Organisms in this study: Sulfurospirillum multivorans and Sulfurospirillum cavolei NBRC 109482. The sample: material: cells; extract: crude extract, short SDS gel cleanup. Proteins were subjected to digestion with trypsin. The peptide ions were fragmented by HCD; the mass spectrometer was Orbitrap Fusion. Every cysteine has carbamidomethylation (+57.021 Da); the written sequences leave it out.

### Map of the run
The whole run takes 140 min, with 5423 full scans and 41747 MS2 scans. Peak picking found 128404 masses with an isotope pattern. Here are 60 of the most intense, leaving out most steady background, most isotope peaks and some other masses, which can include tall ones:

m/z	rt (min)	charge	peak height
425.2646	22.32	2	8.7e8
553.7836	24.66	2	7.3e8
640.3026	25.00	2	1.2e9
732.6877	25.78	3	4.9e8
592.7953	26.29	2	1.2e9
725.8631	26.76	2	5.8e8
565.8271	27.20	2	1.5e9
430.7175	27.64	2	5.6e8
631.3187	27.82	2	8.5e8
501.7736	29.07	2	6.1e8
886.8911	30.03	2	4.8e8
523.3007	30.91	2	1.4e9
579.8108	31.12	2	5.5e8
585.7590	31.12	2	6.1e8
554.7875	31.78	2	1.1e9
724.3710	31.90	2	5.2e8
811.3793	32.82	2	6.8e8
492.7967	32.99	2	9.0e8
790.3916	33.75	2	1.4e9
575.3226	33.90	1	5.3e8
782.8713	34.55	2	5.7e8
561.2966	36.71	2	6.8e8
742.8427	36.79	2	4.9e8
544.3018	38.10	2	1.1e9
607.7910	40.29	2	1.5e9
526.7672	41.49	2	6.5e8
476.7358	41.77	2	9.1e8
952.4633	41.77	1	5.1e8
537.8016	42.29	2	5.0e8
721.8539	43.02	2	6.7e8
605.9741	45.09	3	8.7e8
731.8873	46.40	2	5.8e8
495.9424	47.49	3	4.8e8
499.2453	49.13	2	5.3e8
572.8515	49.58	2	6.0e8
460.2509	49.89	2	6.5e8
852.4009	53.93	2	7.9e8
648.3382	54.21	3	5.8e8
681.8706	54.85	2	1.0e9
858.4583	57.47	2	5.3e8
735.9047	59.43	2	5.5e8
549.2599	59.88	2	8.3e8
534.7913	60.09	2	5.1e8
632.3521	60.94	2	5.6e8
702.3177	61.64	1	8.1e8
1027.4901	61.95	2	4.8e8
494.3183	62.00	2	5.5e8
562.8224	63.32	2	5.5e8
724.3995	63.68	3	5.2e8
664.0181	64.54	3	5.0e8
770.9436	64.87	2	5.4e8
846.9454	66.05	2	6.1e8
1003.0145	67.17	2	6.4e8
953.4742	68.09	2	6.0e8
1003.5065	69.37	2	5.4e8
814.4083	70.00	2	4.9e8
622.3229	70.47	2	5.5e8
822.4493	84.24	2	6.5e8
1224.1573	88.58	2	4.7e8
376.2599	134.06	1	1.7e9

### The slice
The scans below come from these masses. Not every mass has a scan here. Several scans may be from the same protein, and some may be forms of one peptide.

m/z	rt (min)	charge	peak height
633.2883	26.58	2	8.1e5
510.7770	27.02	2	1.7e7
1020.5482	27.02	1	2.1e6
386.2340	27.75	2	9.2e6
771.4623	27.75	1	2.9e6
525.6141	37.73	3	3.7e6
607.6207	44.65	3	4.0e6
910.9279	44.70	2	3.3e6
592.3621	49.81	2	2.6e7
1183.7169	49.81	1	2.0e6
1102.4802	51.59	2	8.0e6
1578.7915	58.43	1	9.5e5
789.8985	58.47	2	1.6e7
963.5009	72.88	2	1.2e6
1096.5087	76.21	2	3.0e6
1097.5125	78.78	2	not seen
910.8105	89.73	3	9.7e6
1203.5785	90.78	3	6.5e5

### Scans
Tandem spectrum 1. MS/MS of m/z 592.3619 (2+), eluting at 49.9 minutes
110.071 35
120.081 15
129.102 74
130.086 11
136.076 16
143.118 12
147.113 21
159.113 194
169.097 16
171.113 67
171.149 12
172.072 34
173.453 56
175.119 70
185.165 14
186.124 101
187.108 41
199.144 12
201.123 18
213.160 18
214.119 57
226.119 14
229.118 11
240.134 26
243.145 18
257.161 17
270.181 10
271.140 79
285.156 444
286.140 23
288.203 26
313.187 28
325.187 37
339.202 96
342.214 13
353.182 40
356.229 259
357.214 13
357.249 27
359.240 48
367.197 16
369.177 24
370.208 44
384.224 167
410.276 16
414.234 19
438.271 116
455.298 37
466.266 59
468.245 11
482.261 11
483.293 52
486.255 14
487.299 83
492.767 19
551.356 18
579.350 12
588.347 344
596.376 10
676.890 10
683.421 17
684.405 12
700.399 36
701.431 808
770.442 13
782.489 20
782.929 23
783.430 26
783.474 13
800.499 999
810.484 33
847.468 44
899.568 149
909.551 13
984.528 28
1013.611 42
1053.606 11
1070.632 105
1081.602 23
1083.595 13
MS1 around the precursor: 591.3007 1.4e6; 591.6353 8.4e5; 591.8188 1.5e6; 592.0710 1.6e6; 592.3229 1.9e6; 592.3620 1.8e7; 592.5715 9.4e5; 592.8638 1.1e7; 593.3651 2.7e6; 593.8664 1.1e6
Assignments:
ion	m/z
a2	143.12
b2	171.11
int(VV-CO)	171.15
int(GN)	172.07
y1	175.12
int(VL-CO)	185.17
int(NV-CO)	186.12
int(VV)	199.14
int(VL)	213.16
int(NV)	214.12
a3	257.16
int(GNV)	271.14
b3	285.16
y2	288.20
int(NVV)	313.19
y3-NH3	342.21
a4	356.23
y3	359.24
b4-NH3	367.20
int(GNVV)	370.21
b4	384.22
int(LTQA)	414.23
a5	455.30
b5-NH3	466.27
b5	483.29
y4	487.30
b6-NH3	579.35
y5	588.35
b6	596.38
y6-H2O	683.42
y6-NH3	684.41
y6	701.43
y7-H2O	782.49
y7-NH3	783.47
y7	800.50
y8	899.57
y9	1013.61
y10-NH3	1053.61
y10	1070.63
Proposed sequence: LGNVVLTQALR [0.99]
Apparently also in the isolation window: SVVEKEQPDGVIVHFGGQTPLK/4 at m/z 591.82, with y1 147.11, b2 187.11, y3 357.25, y7 700.40, y8 847.47, y9 984.53, y10 1083.60

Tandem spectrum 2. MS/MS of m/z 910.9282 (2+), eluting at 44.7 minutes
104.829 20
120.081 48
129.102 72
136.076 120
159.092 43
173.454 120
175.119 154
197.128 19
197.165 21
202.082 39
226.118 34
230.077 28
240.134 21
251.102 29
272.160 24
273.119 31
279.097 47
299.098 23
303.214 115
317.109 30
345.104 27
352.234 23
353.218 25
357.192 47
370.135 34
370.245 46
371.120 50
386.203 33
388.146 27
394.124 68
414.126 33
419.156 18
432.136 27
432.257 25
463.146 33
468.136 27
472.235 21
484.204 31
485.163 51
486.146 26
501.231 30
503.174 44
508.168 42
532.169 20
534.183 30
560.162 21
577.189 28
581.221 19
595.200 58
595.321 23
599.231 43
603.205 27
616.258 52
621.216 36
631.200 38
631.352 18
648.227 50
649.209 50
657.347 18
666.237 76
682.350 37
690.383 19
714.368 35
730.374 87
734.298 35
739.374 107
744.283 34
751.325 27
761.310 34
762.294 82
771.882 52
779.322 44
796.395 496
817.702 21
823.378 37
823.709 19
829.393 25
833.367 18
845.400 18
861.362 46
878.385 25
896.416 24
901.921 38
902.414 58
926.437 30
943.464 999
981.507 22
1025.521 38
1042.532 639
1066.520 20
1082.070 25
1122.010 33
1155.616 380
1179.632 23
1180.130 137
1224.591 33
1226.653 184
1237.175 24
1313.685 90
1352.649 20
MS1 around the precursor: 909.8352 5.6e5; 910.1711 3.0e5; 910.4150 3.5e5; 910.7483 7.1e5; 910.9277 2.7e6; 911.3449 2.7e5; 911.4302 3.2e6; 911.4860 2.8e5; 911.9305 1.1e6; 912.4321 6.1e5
Assignments:
ion	m/z
imm F	120.08
imm Y	136.08
y1	175.12
int(NS)	202.08
int(DN)	230.08
a2	251.10
int(SAL)	272.16
int(NSA)	273.12
b2	279.10
int(DNS-H2O)	299.10
y2	303.21
int(DNS)	317.11
int(DDN)	345.10
int(NSAL)	386.20
int(DNSA)	388.15
b3	394.12
int(DDNS)	432.14
y3	432.26
y8 2+	472.24
b4	508.17
b5-H2O	577.19
b5	595.20
y4	595.32
b6-H2O	648.23
b6-NH3	649.21
y12 2+	657.35
b6	666.24
y5	682.35
y13 2+	714.37
y6	739.37
a7	751.33
b7-H2O	761.31
b7-NH3	762.29
y14 2+	771.88
b7	779.32
y7	796.40
y15 2+	829.39
b8-NH3	861.36
b8	878.39
parent-H2O 2+	901.92
parent-NH3 2+	902.41
y8-NH3	926.44
y8	943.46
y9	1042.53
y10	1155.62
y11	1226.65
y12	1313.69
Proposed sequence: YDDNSALVFGGSYEKR [0.99]
Apparently also in the isolation window: AVWIQGTGITSM[Oxidation]SQQAK/2 at m/z 911.46, with b3 357.19, y8 896.42, y10 1066.52, y12 1224.59, y13 1352.65

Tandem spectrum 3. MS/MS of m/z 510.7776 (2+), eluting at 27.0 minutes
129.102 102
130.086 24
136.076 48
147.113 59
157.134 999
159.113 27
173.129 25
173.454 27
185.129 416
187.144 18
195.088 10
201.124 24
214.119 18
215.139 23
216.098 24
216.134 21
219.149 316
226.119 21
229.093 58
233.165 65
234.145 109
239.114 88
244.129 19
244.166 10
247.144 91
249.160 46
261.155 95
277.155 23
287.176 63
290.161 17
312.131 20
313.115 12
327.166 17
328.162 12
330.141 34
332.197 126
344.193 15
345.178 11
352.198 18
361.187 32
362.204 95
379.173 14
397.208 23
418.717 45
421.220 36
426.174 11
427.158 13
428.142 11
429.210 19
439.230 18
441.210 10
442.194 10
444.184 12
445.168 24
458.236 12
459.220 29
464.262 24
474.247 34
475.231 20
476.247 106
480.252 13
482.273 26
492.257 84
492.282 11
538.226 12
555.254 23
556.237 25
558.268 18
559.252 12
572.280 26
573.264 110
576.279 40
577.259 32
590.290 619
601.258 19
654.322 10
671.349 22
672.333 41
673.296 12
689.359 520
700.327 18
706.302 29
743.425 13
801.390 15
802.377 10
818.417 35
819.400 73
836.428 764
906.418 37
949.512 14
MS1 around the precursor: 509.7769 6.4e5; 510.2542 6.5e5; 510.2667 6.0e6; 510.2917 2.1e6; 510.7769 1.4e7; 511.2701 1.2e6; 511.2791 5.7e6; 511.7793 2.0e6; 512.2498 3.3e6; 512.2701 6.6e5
Assignments:
ion	m/z
y1-H2O	129.10
y1-NH3	130.09
y1	147.11
a2	157.13
b2	185.13
int(VN)	214.12
int(NT)	216.10
int(FV-CO)	219.15
int(NN)	229.09
y2-NH3	244.13
int(FV)	247.14
y2	261.16
int(NNT-H2O)	312.13
int(VNN)	328.16
int(NNT)	330.14
b3	332.20
y3-H2O	344.19
int(FVN)	361.19
y3	362.20
y7 2+	418.72
int(VNNT)	429.21
int(NNTN)	444.18
y4-H2O	458.24
y4-NH3	459.22
int(FVNN)	475.23
y4	476.25
y5-H2O	572.28
y5-NH3	573.26
y5	590.29
y6-H2O	671.35
y6-NH3	672.33
y6	689.36
y7-H2O	818.42
y7-NH3	819.40
y7	836.43
y8	949.51
Proposed sequence: ALFVNNTNK [0.99]

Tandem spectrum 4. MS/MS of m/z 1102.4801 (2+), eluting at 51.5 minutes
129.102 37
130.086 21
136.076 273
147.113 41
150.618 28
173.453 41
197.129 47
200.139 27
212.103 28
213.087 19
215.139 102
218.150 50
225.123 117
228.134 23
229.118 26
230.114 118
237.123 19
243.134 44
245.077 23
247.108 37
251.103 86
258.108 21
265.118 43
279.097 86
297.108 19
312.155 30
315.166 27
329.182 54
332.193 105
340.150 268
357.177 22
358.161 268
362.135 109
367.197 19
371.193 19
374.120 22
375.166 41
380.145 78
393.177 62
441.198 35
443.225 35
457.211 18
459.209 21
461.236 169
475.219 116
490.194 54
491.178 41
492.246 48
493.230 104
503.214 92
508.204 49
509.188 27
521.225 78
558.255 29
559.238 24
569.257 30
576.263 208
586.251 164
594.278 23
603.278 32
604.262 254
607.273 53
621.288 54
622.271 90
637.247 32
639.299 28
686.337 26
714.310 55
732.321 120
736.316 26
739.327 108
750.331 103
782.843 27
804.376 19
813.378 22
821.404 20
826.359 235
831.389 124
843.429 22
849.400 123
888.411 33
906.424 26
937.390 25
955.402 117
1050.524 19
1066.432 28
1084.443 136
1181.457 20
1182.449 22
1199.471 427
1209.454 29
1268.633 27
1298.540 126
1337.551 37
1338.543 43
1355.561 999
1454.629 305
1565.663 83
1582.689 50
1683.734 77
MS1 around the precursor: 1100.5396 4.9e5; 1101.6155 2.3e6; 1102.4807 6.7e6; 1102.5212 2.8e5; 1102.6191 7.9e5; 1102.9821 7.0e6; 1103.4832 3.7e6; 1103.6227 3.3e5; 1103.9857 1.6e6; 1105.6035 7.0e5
Assignments:
ion	m/z
y1-H2O	129.10
y1-NH3	130.09
imm Y	136.08
y1	147.11
y2-H2O	200.14
int(TQ-H2O)	212.10
a2	215.14
y2	218.15
b2-H2O	225.12
int(QV)	228.13
int(LD)	229.12
int(TQ)	230.11
int(YT-CO)	237.12
b2	243.13
int(DE)	245.08
int(YT-H2O)	247.11
int(SY)	251.10
int(YT)	265.12
int(DY)	279.10
y3-NH3	315.17
int(TQV)	329.18
y3	332.19
b3-H2O	340.15
b3	358.16
int(DYT-H2O)	362.14
int(VGVD)	371.19
int(DEE)	374.12
int(YTQ-H2O)	375.17
int(DYT)	380.15
int(YTQ)	393.18
y4-H2O	443.23
y4	461.24
int(YTQV)	492.25
a4	493.23
b4-H2O	503.21
int(DYTQ)	508.20
int(EESY)	509.19
b4	521.23
y5-H2O	558.26
y5-NH3	559.24
y5	576.26
a5	594.28
b5-H2O	604.26
b5	622.27
b6-H2O	732.32
y6	739.33
b6	750.33
y14-H2O 2+	782.84
a7	821.40
y7	826.36
b7-H2O	831.39
b7	849.40
b8-H2O	888.41
b8	906.42
y8-H2O	937.39
y8	955.40
y9-H2O	1066.43
y9	1084.44
y10-H2O	1181.46
y10-NH3	1182.45
y10	1199.47
y11	1298.54
y12-H2O	1337.55
y12-NH3	1338.54
y12	1355.56
y13	1454.63
y14-NH3	1565.66
y14	1582.69
y15	1683.73
Proposed sequence: ELDYTQVGVDEESYDENAK [0.99]

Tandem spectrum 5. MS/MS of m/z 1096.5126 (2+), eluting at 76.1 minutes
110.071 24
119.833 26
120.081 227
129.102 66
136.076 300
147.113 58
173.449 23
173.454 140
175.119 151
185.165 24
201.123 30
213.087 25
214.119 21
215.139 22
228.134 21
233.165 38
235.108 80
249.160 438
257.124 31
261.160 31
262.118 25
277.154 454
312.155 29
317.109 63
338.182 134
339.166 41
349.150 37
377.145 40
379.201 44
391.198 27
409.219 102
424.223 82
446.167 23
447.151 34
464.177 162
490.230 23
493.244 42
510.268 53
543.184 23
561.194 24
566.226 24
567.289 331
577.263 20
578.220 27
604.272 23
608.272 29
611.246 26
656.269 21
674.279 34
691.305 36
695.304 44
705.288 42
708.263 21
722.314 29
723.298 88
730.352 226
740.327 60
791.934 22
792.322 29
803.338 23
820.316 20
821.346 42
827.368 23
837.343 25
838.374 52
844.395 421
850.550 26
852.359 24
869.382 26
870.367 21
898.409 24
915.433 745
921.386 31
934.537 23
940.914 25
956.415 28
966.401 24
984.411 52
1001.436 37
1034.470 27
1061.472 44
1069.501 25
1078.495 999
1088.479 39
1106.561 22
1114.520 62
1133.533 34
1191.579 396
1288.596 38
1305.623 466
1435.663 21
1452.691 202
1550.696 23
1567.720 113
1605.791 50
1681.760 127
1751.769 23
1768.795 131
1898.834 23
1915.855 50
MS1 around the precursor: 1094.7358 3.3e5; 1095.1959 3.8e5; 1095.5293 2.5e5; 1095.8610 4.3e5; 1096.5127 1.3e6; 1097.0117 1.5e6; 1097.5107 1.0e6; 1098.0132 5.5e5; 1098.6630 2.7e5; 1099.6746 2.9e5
Assignments:
ion	m/z
imm F	120.08
imm Y	136.08
y1	175.12
int(NL)	228.13
int(LF-CO)	233.17
int(FS)	235.11
a2	249.16
int(LF)	261.16
int(FN)	262.12
b2	277.15
int(SND)	317.11
y2	338.18
int(FSN)	349.15
int(NDF)	377.15
int(NLY)	391.20
y3	409.22
b3	424.22
int(FSND)	464.18
int(DFNL)	490.23
b4-H2O	493.24
y4	510.27
y5	567.29
b5-NH3	608.27
b6-H2O	722.31
b6-NH3	723.30
y6	730.35
b6	740.33
y7-NH3	827.37
y7	844.40
b7-H2O	869.38
b7-NH3	870.37
y8-NH3	898.41
y8	915.43
b8-NH3	984.41
b8	1001.44
y9-NH3	1061.47
y9	1078.50
b9	1114.52
y10	1191.58
y11-NH3	1288.60
y11	1305.62
y12-NH3	1435.66
y12	1452.69
y13-NH3	1550.70
y13	1567.72
y14	1681.76
y15-NH3	1751.77
y15	1768.80
y16-NH3	1898.83
y16	1915.86
Proposed sequence: YLFSNDFNLYANYGTAYR [0.99]

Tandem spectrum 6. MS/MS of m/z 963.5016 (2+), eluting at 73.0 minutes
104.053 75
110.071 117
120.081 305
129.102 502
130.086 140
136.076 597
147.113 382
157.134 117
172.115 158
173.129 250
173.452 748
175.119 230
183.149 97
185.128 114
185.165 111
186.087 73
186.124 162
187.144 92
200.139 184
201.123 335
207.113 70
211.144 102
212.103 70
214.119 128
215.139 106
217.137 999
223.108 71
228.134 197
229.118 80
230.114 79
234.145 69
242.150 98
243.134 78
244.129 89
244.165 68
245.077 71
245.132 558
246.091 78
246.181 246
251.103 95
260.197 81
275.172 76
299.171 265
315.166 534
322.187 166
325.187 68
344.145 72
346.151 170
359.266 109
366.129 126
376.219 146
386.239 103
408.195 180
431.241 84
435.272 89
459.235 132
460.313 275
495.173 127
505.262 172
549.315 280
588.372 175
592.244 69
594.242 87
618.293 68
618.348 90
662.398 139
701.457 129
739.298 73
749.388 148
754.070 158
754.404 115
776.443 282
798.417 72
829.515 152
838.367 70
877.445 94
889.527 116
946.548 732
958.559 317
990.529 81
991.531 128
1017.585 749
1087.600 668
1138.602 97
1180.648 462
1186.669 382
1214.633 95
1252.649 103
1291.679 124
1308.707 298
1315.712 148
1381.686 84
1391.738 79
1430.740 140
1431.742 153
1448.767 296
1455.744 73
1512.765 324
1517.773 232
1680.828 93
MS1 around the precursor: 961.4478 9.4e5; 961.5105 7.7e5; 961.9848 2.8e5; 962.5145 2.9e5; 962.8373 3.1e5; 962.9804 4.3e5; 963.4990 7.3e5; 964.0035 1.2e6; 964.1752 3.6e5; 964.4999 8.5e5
Assignments:
ion	m/z
imm M	104.05
imm F	120.08
imm Y	136.08
a2	173.13
y1	175.12
b2	201.12
int(AGL)	242.15
b3	315.17
y2	322.19
y3	435.27
y4	549.32
b6	618.29
y5	662.40
y6	776.44
y7	889.53
y8	946.55
y9	1017.59
y10	1180.65
y11-NH3	1291.68
y11	1308.71
y12-CH4SO	1391.74
y13-CH4SO	1448.77
y12	1455.74
y13	1512.77
Proposed sequence: SLNVGM[Oxidation]QYAGLNINLFR [0.99]
Apparently also in the isolation window: LANMNENFLQMIETQK/2 at m/z 962.47, with y1 147.11, b2 185.13, y2 275.17, b3 299.17, y3 376.22, y4 505.26, y5 618.35, y6 749.39, y7 877.45, y8 990.53

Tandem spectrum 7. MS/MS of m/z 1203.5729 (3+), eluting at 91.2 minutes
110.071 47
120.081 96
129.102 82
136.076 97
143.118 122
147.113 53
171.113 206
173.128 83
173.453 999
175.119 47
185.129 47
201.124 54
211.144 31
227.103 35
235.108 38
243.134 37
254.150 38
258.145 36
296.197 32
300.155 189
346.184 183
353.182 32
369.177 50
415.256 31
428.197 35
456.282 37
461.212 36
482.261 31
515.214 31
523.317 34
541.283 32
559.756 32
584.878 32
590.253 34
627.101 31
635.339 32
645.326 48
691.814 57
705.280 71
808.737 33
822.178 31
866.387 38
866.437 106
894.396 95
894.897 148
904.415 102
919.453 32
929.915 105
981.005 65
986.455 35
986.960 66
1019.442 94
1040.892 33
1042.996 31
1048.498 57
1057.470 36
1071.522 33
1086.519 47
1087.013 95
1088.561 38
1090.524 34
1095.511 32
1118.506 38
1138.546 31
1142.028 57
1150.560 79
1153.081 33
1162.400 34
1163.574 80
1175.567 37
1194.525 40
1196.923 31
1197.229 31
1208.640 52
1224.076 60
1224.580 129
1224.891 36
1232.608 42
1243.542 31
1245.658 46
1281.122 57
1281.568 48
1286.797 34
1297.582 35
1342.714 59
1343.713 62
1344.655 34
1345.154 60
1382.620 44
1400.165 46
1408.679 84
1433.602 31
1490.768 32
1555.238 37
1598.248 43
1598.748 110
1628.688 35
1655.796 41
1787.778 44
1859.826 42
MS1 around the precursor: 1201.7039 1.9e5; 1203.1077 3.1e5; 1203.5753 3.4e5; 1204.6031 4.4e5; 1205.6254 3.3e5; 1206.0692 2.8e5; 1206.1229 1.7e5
Assignments:
ion	m/z
imm F	120.08
imm Y	136.08
a2	143.12
b2	171.11
y1	175.12
b3	300.16
y3	346.18
y4	461.21
b5-H2O	482.26
y10 2+	559.76
y5	590.25
b6-H2O	645.33
y12 2+	691.81
y6	705.28
y16 2+	894.40
y16 2+ M+1	894.90
y8	904.42
y17 2+	929.92
y18 2+	986.46
y18 2+ M+1	986.96
y9	1019.44
y19 2+	1043.00
b9	1048.50
y20 2+	1086.52
y20 2+ M+1	1087.01
y10	1118.51
y21-NH3 2+	1142.03
parent-H2O 3+	1197.23
y22 2+	1224.08
y22 2+ M+1	1224.58
y11	1281.57
y24 2+	1344.66
y24 2+ M+1	1345.15
y12	1382.62
y25-NH3 2+	1400.17
y25 2+	1408.68
y28 2+	1598.25
y28 2+ M+1	1598.75
y16	1787.78
Proposed sequence: GIELSYEQQLFQSLLAGANYTYVDAKDEDGNR via the M+1 peak [0.55]; GIELSYEQQLFQ[Deamidated]SLLAGANYTYVDAKDEDGNR [0.30]
Either deamidation, or the instrument picked a heavier isotope.

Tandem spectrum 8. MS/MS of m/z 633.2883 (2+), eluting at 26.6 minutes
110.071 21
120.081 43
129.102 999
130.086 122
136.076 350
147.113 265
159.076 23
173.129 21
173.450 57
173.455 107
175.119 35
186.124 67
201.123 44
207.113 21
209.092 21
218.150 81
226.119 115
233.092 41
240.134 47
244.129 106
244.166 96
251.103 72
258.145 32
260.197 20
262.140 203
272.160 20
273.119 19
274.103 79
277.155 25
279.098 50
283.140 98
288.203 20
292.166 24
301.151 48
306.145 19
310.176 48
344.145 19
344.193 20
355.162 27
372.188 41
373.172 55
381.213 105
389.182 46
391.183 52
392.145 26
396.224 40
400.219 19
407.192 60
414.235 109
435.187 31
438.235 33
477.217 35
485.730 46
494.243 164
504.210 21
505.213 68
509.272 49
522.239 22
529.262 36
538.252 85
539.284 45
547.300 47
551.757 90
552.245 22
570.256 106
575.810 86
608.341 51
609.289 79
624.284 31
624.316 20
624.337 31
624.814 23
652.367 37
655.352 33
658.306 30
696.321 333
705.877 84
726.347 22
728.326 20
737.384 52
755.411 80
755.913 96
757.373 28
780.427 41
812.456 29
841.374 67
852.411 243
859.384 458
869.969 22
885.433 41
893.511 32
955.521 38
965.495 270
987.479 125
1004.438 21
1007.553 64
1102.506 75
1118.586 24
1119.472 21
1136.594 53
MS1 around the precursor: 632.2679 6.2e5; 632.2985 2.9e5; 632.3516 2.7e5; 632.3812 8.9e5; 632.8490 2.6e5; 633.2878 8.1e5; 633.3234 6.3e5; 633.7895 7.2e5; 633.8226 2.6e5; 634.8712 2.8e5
Assignments:
ion	m/z
imm F	120.08
y1-H2O	129.10
y1-NH3	130.09
imm Y	136.08
y1	147.11
int(SA)	159.08
y2-H2O	244.13
a2	251.10
y2	262.14
b2	279.10
int(KY)	292.17
int(SAF)	306.15
y3-H2O	373.17
b3-H2O	389.18
y3	391.18
int(FED)	392.15
b3	407.19
int(SAFE)	435.19
y8-NH3 2+	485.73
y8 2+	494.24
y4	538.25
y9 2+	551.76
b4-H2O	552.25
b4	570.26
y5	609.29
parent-H2O 2+	624.28
y6	696.32
b6	728.33
y7-H2O	841.37
y7	859.38
y8	987.48
b8	1004.44
y9	1102.51
b9	1119.47
Proposed sequence: YDKYSAFEDK [0.99]
Apparently also in the isolation window: KENLQITGAYK/2 at m/z 632.85, with b2 258.15, y2 310.18, b3 372.19, y3 381.21, y4 438.24, y5 539.28, y6 652.37, y7 780.43, y8 893.51, b9 955.52, y9 1007.55, b10 1118.59, y10 1136.59

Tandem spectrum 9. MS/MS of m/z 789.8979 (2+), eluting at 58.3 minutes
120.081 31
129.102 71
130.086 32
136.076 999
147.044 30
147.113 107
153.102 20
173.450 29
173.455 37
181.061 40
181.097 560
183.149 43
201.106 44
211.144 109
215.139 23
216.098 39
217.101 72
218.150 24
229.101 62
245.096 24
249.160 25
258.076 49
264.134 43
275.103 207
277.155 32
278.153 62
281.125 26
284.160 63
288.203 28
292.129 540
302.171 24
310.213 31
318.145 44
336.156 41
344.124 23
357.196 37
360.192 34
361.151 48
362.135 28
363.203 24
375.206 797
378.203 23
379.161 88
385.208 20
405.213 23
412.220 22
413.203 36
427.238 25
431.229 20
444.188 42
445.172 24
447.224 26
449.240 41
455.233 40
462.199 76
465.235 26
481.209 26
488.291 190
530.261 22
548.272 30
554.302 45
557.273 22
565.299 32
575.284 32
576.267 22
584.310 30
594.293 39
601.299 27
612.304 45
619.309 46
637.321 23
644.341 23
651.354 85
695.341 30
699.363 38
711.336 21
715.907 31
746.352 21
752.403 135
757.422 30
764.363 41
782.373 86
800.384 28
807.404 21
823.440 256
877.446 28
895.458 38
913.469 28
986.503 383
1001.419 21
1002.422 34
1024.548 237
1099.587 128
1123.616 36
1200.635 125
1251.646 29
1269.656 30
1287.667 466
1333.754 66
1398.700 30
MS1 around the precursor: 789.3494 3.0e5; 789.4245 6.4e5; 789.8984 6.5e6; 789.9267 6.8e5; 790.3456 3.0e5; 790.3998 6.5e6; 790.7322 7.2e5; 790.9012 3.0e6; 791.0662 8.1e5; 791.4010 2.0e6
Assignments:
ion	m/z
y1-H2O	129.10
y1-NH3	130.09
imm Y	136.08
y1	147.11
int(LP-CO)	183.15
int(PM-CO)	201.11
int(LP)	211.14
int(TL)	215.14
int(QS)	216.10
int(PM)	229.10
int(LY-CO)	249.16
a2	264.13
b2-NH3	275.10
int(LY)	277.16
y2	278.15
int(STL-H2O)	284.16
b2	292.13
int(STL)	302.17
int(YAT-H2O)	318.15
int(YAT)	336.16
y3-H2O	357.20
int(TLY-H2O)	360.19
b3-H2O	361.15
b3-NH3	362.14
y3	375.21
int(TLY)	378.20
b3	379.16
y7 2+	412.22
int(TLYA)	449.24
b4-H2O	462.20
int(STLY)	465.24
y4	488.29
b5-H2O	575.28
b5-NH3	576.27
y11 2+	644.34
y5	651.35
y12-H2O 2+	699.36
y6	752.40
y7	823.44
y8	986.50
y9	1099.59
y10	1200.64
y11-H2O	1269.66
y11	1287.67
y12-NH3	1398.70
Proposed sequence: YQSTLYATYLPMK [0.99]

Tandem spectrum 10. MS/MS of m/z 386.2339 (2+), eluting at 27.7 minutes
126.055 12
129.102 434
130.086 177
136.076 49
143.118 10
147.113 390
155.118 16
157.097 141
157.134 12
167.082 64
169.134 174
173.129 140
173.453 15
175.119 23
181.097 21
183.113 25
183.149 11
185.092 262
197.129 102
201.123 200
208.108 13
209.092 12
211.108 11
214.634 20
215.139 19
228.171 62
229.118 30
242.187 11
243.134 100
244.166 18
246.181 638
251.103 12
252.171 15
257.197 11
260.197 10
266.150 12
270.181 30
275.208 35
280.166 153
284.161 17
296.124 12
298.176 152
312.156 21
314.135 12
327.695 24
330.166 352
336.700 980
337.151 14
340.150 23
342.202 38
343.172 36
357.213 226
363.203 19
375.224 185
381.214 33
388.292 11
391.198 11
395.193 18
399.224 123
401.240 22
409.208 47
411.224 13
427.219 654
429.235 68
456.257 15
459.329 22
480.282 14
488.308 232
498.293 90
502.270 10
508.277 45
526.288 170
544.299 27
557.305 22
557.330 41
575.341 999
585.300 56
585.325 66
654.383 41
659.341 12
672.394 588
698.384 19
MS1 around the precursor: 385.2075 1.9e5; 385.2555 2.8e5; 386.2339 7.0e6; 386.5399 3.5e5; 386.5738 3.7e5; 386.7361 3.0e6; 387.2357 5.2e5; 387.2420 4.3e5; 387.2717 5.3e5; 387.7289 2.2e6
Assignments:
ion	m/z
y1-H2O	129.10
y1-NH3	130.09
y1	147.11
int(PS-CO)	157.10
int(PS-H2O)	167.08
a2	169.13
int(SI-CO)	173.13
int(SI-H2O)	183.11
int(PS)	185.09
b2	197.13
int(SI)	201.12
int(EV-H2O)	211.11
int(IE-CO)	215.14
y2-H2O	228.17
int(EV)	229.12
int(IE)	243.13
y2	246.18
b3-H2O	266.15
int(PSI-H2O)	280.17
b3	284.16
int(PSI)	298.18
int(SIE-H2O)	312.16
y6-H2O 2+	327.70
int(SIE)	330.17
y6 2+	336.70
int(IEV)	342.20
y3-H2O	357.21
y3	375.22
int(PSIE)	427.22
int(SIEV)	429.24
y4	488.31
a5	498.29
b5-H2O	508.28
b5	526.29
y5-H2O	557.33
y5	575.34
y6-H2O	654.38
y6	672.39
Proposed sequence: VPSIEVK [0.99]

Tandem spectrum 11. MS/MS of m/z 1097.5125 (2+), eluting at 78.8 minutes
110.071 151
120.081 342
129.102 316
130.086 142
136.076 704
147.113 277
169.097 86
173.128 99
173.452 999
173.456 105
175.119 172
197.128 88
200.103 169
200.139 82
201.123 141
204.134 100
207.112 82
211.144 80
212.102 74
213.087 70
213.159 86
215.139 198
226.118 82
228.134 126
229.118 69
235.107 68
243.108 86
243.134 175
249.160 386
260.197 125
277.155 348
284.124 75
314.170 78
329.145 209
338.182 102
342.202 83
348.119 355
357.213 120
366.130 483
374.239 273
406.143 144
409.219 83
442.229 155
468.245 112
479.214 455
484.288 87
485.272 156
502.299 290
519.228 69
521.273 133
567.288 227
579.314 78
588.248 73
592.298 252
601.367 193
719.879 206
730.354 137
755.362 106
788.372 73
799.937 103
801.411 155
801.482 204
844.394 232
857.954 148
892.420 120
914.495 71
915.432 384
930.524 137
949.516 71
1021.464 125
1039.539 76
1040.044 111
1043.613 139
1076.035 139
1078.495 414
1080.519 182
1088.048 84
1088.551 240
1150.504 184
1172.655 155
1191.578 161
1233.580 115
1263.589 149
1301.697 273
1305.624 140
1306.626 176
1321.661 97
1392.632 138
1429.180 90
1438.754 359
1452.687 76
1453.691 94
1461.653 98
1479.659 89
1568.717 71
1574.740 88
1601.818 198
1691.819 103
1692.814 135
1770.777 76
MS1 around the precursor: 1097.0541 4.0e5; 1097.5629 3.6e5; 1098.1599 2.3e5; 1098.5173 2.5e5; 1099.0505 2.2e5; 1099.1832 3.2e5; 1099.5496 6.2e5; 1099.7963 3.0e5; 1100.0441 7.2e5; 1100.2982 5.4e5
Assignments:
ion	m/z
imm F	120.08
imm Y	136.08
y1	175.12
a2	249.16
b2	277.16
y2	338.18
y3	409.22
y5	567.29
y6	730.35
y7	844.39
y8	915.43
y9	1078.50
y10	1191.58
y11	1305.62
y11 M+1	1306.63
y12	1452.69
y12 M+1	1453.69
Proposed sequence: YLFSNDFNLYANYGTAYR via the M+2 peak [0.98]

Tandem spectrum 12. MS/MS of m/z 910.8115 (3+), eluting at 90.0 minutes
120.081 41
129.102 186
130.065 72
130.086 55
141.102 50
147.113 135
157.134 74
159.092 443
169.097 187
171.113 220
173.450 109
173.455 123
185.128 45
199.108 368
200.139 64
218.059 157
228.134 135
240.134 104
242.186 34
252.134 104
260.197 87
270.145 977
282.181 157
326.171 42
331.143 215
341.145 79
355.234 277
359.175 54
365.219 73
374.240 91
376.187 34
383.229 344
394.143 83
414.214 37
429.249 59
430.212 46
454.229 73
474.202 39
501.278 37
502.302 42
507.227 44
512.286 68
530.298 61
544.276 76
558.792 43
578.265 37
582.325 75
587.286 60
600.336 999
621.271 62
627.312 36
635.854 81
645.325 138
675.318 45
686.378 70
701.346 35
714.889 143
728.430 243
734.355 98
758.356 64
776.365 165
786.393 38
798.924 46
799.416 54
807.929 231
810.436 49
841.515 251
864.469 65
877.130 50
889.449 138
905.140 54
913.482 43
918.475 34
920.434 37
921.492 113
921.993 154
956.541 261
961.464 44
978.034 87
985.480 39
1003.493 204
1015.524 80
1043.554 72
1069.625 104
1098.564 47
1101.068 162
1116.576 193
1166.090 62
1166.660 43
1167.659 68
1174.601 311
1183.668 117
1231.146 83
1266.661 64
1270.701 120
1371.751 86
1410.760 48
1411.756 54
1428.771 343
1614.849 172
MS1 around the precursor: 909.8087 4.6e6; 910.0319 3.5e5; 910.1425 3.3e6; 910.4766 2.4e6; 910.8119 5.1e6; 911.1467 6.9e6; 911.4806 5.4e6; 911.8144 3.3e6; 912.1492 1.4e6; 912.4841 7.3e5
Assignments:
ion	m/z
imm F	120.08
y1-H2O	129.10
y1-NH3	130.09
int(PA-CO)	141.10
y1	147.11
int(AI-CO)	157.13
imm W	159.09
int(PA)	169.10
a2	171.11
int(AI)	185.13
b2	199.11
int(IN-CO)	200.14
int(IN)	228.13
y2-H2O	242.19
b3-H2O	252.13
y2	260.20
b3	270.15
int(PAI)	282.18
int(PEN)	341.15
a4	355.23
int(MIN)	359.18
b4-H2O	365.22
y3	374.24
int(IFD)	376.19
b4	383.23
int(FDM)	394.14
int(NLW)	414.21
int(PAIF)	429.25
int(PENI)	454.23
int(DMIN)	474.20
a5	502.30
int(IFDM)	507.23
b5-H2O	512.29
b5	530.30
int(PAIFD)	544.28
y5-H2O	582.33
y5	600.34
b6-H2O	627.31
y11 2+	635.85
b6	645.33
int(PAIFDM)	675.32
y12 2+	686.38
y13 2+	714.89
y6	728.43
b7-H2O	758.36
b7	776.37
y14-H2O 2+	798.92
y14-NH3 2+	799.42
y14 2+	807.93
y7	841.52
y15 2+	864.47
y23 3+	877.13
b8	889.45
parent-NH3 3+	905.14
y16 2+	921.49
y16 2+ M+1	921.99
y8	956.54
y17 2+	978.03
b9-H2O	985.48
b9	1003.49
y18 2+	1043.55
y9	1069.63
b10-H2O	1098.56
y19 2+	1101.07
b10	1116.58
y20-NH3 2+	1166.09
y20 2+	1174.60
y10	1183.67
y21 2+	1231.15
y22 2+	1266.66
y11	1270.70
y12	1371.75
y13-H2O	1410.76
y13-NH3	1411.76
y13	1428.77
y14	1614.85
Proposed sequence: TPAIFDMINLWGTSNLDLKPENIK [0.99]

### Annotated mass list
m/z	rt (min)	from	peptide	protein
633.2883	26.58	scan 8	YDKYSAFEDK	Outer membrane receptor (A0AA86AM44)
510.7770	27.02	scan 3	ALFVNNTNK	Outer membrane receptor (A0AA86AM44)
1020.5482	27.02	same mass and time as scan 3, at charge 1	ALFVNNTNK	Outer membrane receptor (A0AA86AM44)
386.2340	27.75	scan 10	VPSIEVK	Outer membrane receptor (A0AA86AM44)
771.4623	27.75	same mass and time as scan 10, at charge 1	VPSIEVK	Outer membrane receptor (A0AA86AM44)
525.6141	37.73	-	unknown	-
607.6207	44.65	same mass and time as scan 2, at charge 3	YDDNSALVFGGSYEKR	Outer membrane receptor (A0AA86AM44)
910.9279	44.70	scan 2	YDDNSALVFGGSYEKR	Outer membrane receptor (A0AA86AM44)
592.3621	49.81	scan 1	LGNVVLTQALR	Outer membrane receptor (A0AA86AM44)
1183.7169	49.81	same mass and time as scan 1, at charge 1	LGNVVLTQALR	Outer membrane receptor (A0AA86AM44)
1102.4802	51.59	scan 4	ELDYTQVGVDEESYDENAK	Outer membrane receptor (A0AA86AM44)
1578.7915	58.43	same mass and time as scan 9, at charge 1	YQSTLYATYLPMK	Outer membrane receptor (A0AA86AM44)
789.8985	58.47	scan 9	YQSTLYATYLPMK	Outer membrane receptor (A0AA86AM44)
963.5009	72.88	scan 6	SLNVGM[Oxidation]QYAGLNINLFR	Outer membrane receptor (A0AA86AM44)
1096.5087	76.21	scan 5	YLFSNDFNLYANYGTAYR	Outer membrane receptor (A0AA86AM44)
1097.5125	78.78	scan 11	YLFSNDFNLYANYGTAYR via the M+2 peak	Outer membrane receptor (A0AA86AM44)
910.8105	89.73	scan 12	TPAIFDMINLWGTSNLDLKPENIK	Outer membrane receptor (A0AA86AM44)
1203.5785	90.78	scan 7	GIELSYEQQLFQSLLAGANYTYVDAKDEDGNR via the M+1 peak (uncertain)	Outer membrane receptor (A0AA86AM44)

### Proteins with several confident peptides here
- Scans 1, 2, 3, 4, 5, 6, 7, 8, 9, 10, 11 and 12: 11 peptides of Outer membrane receptor (SMUL_2085, A0AA86AM44). These scans cover residues 361-367, 372-436, 445-503, 530-561 and 568-580 of its 655 residues.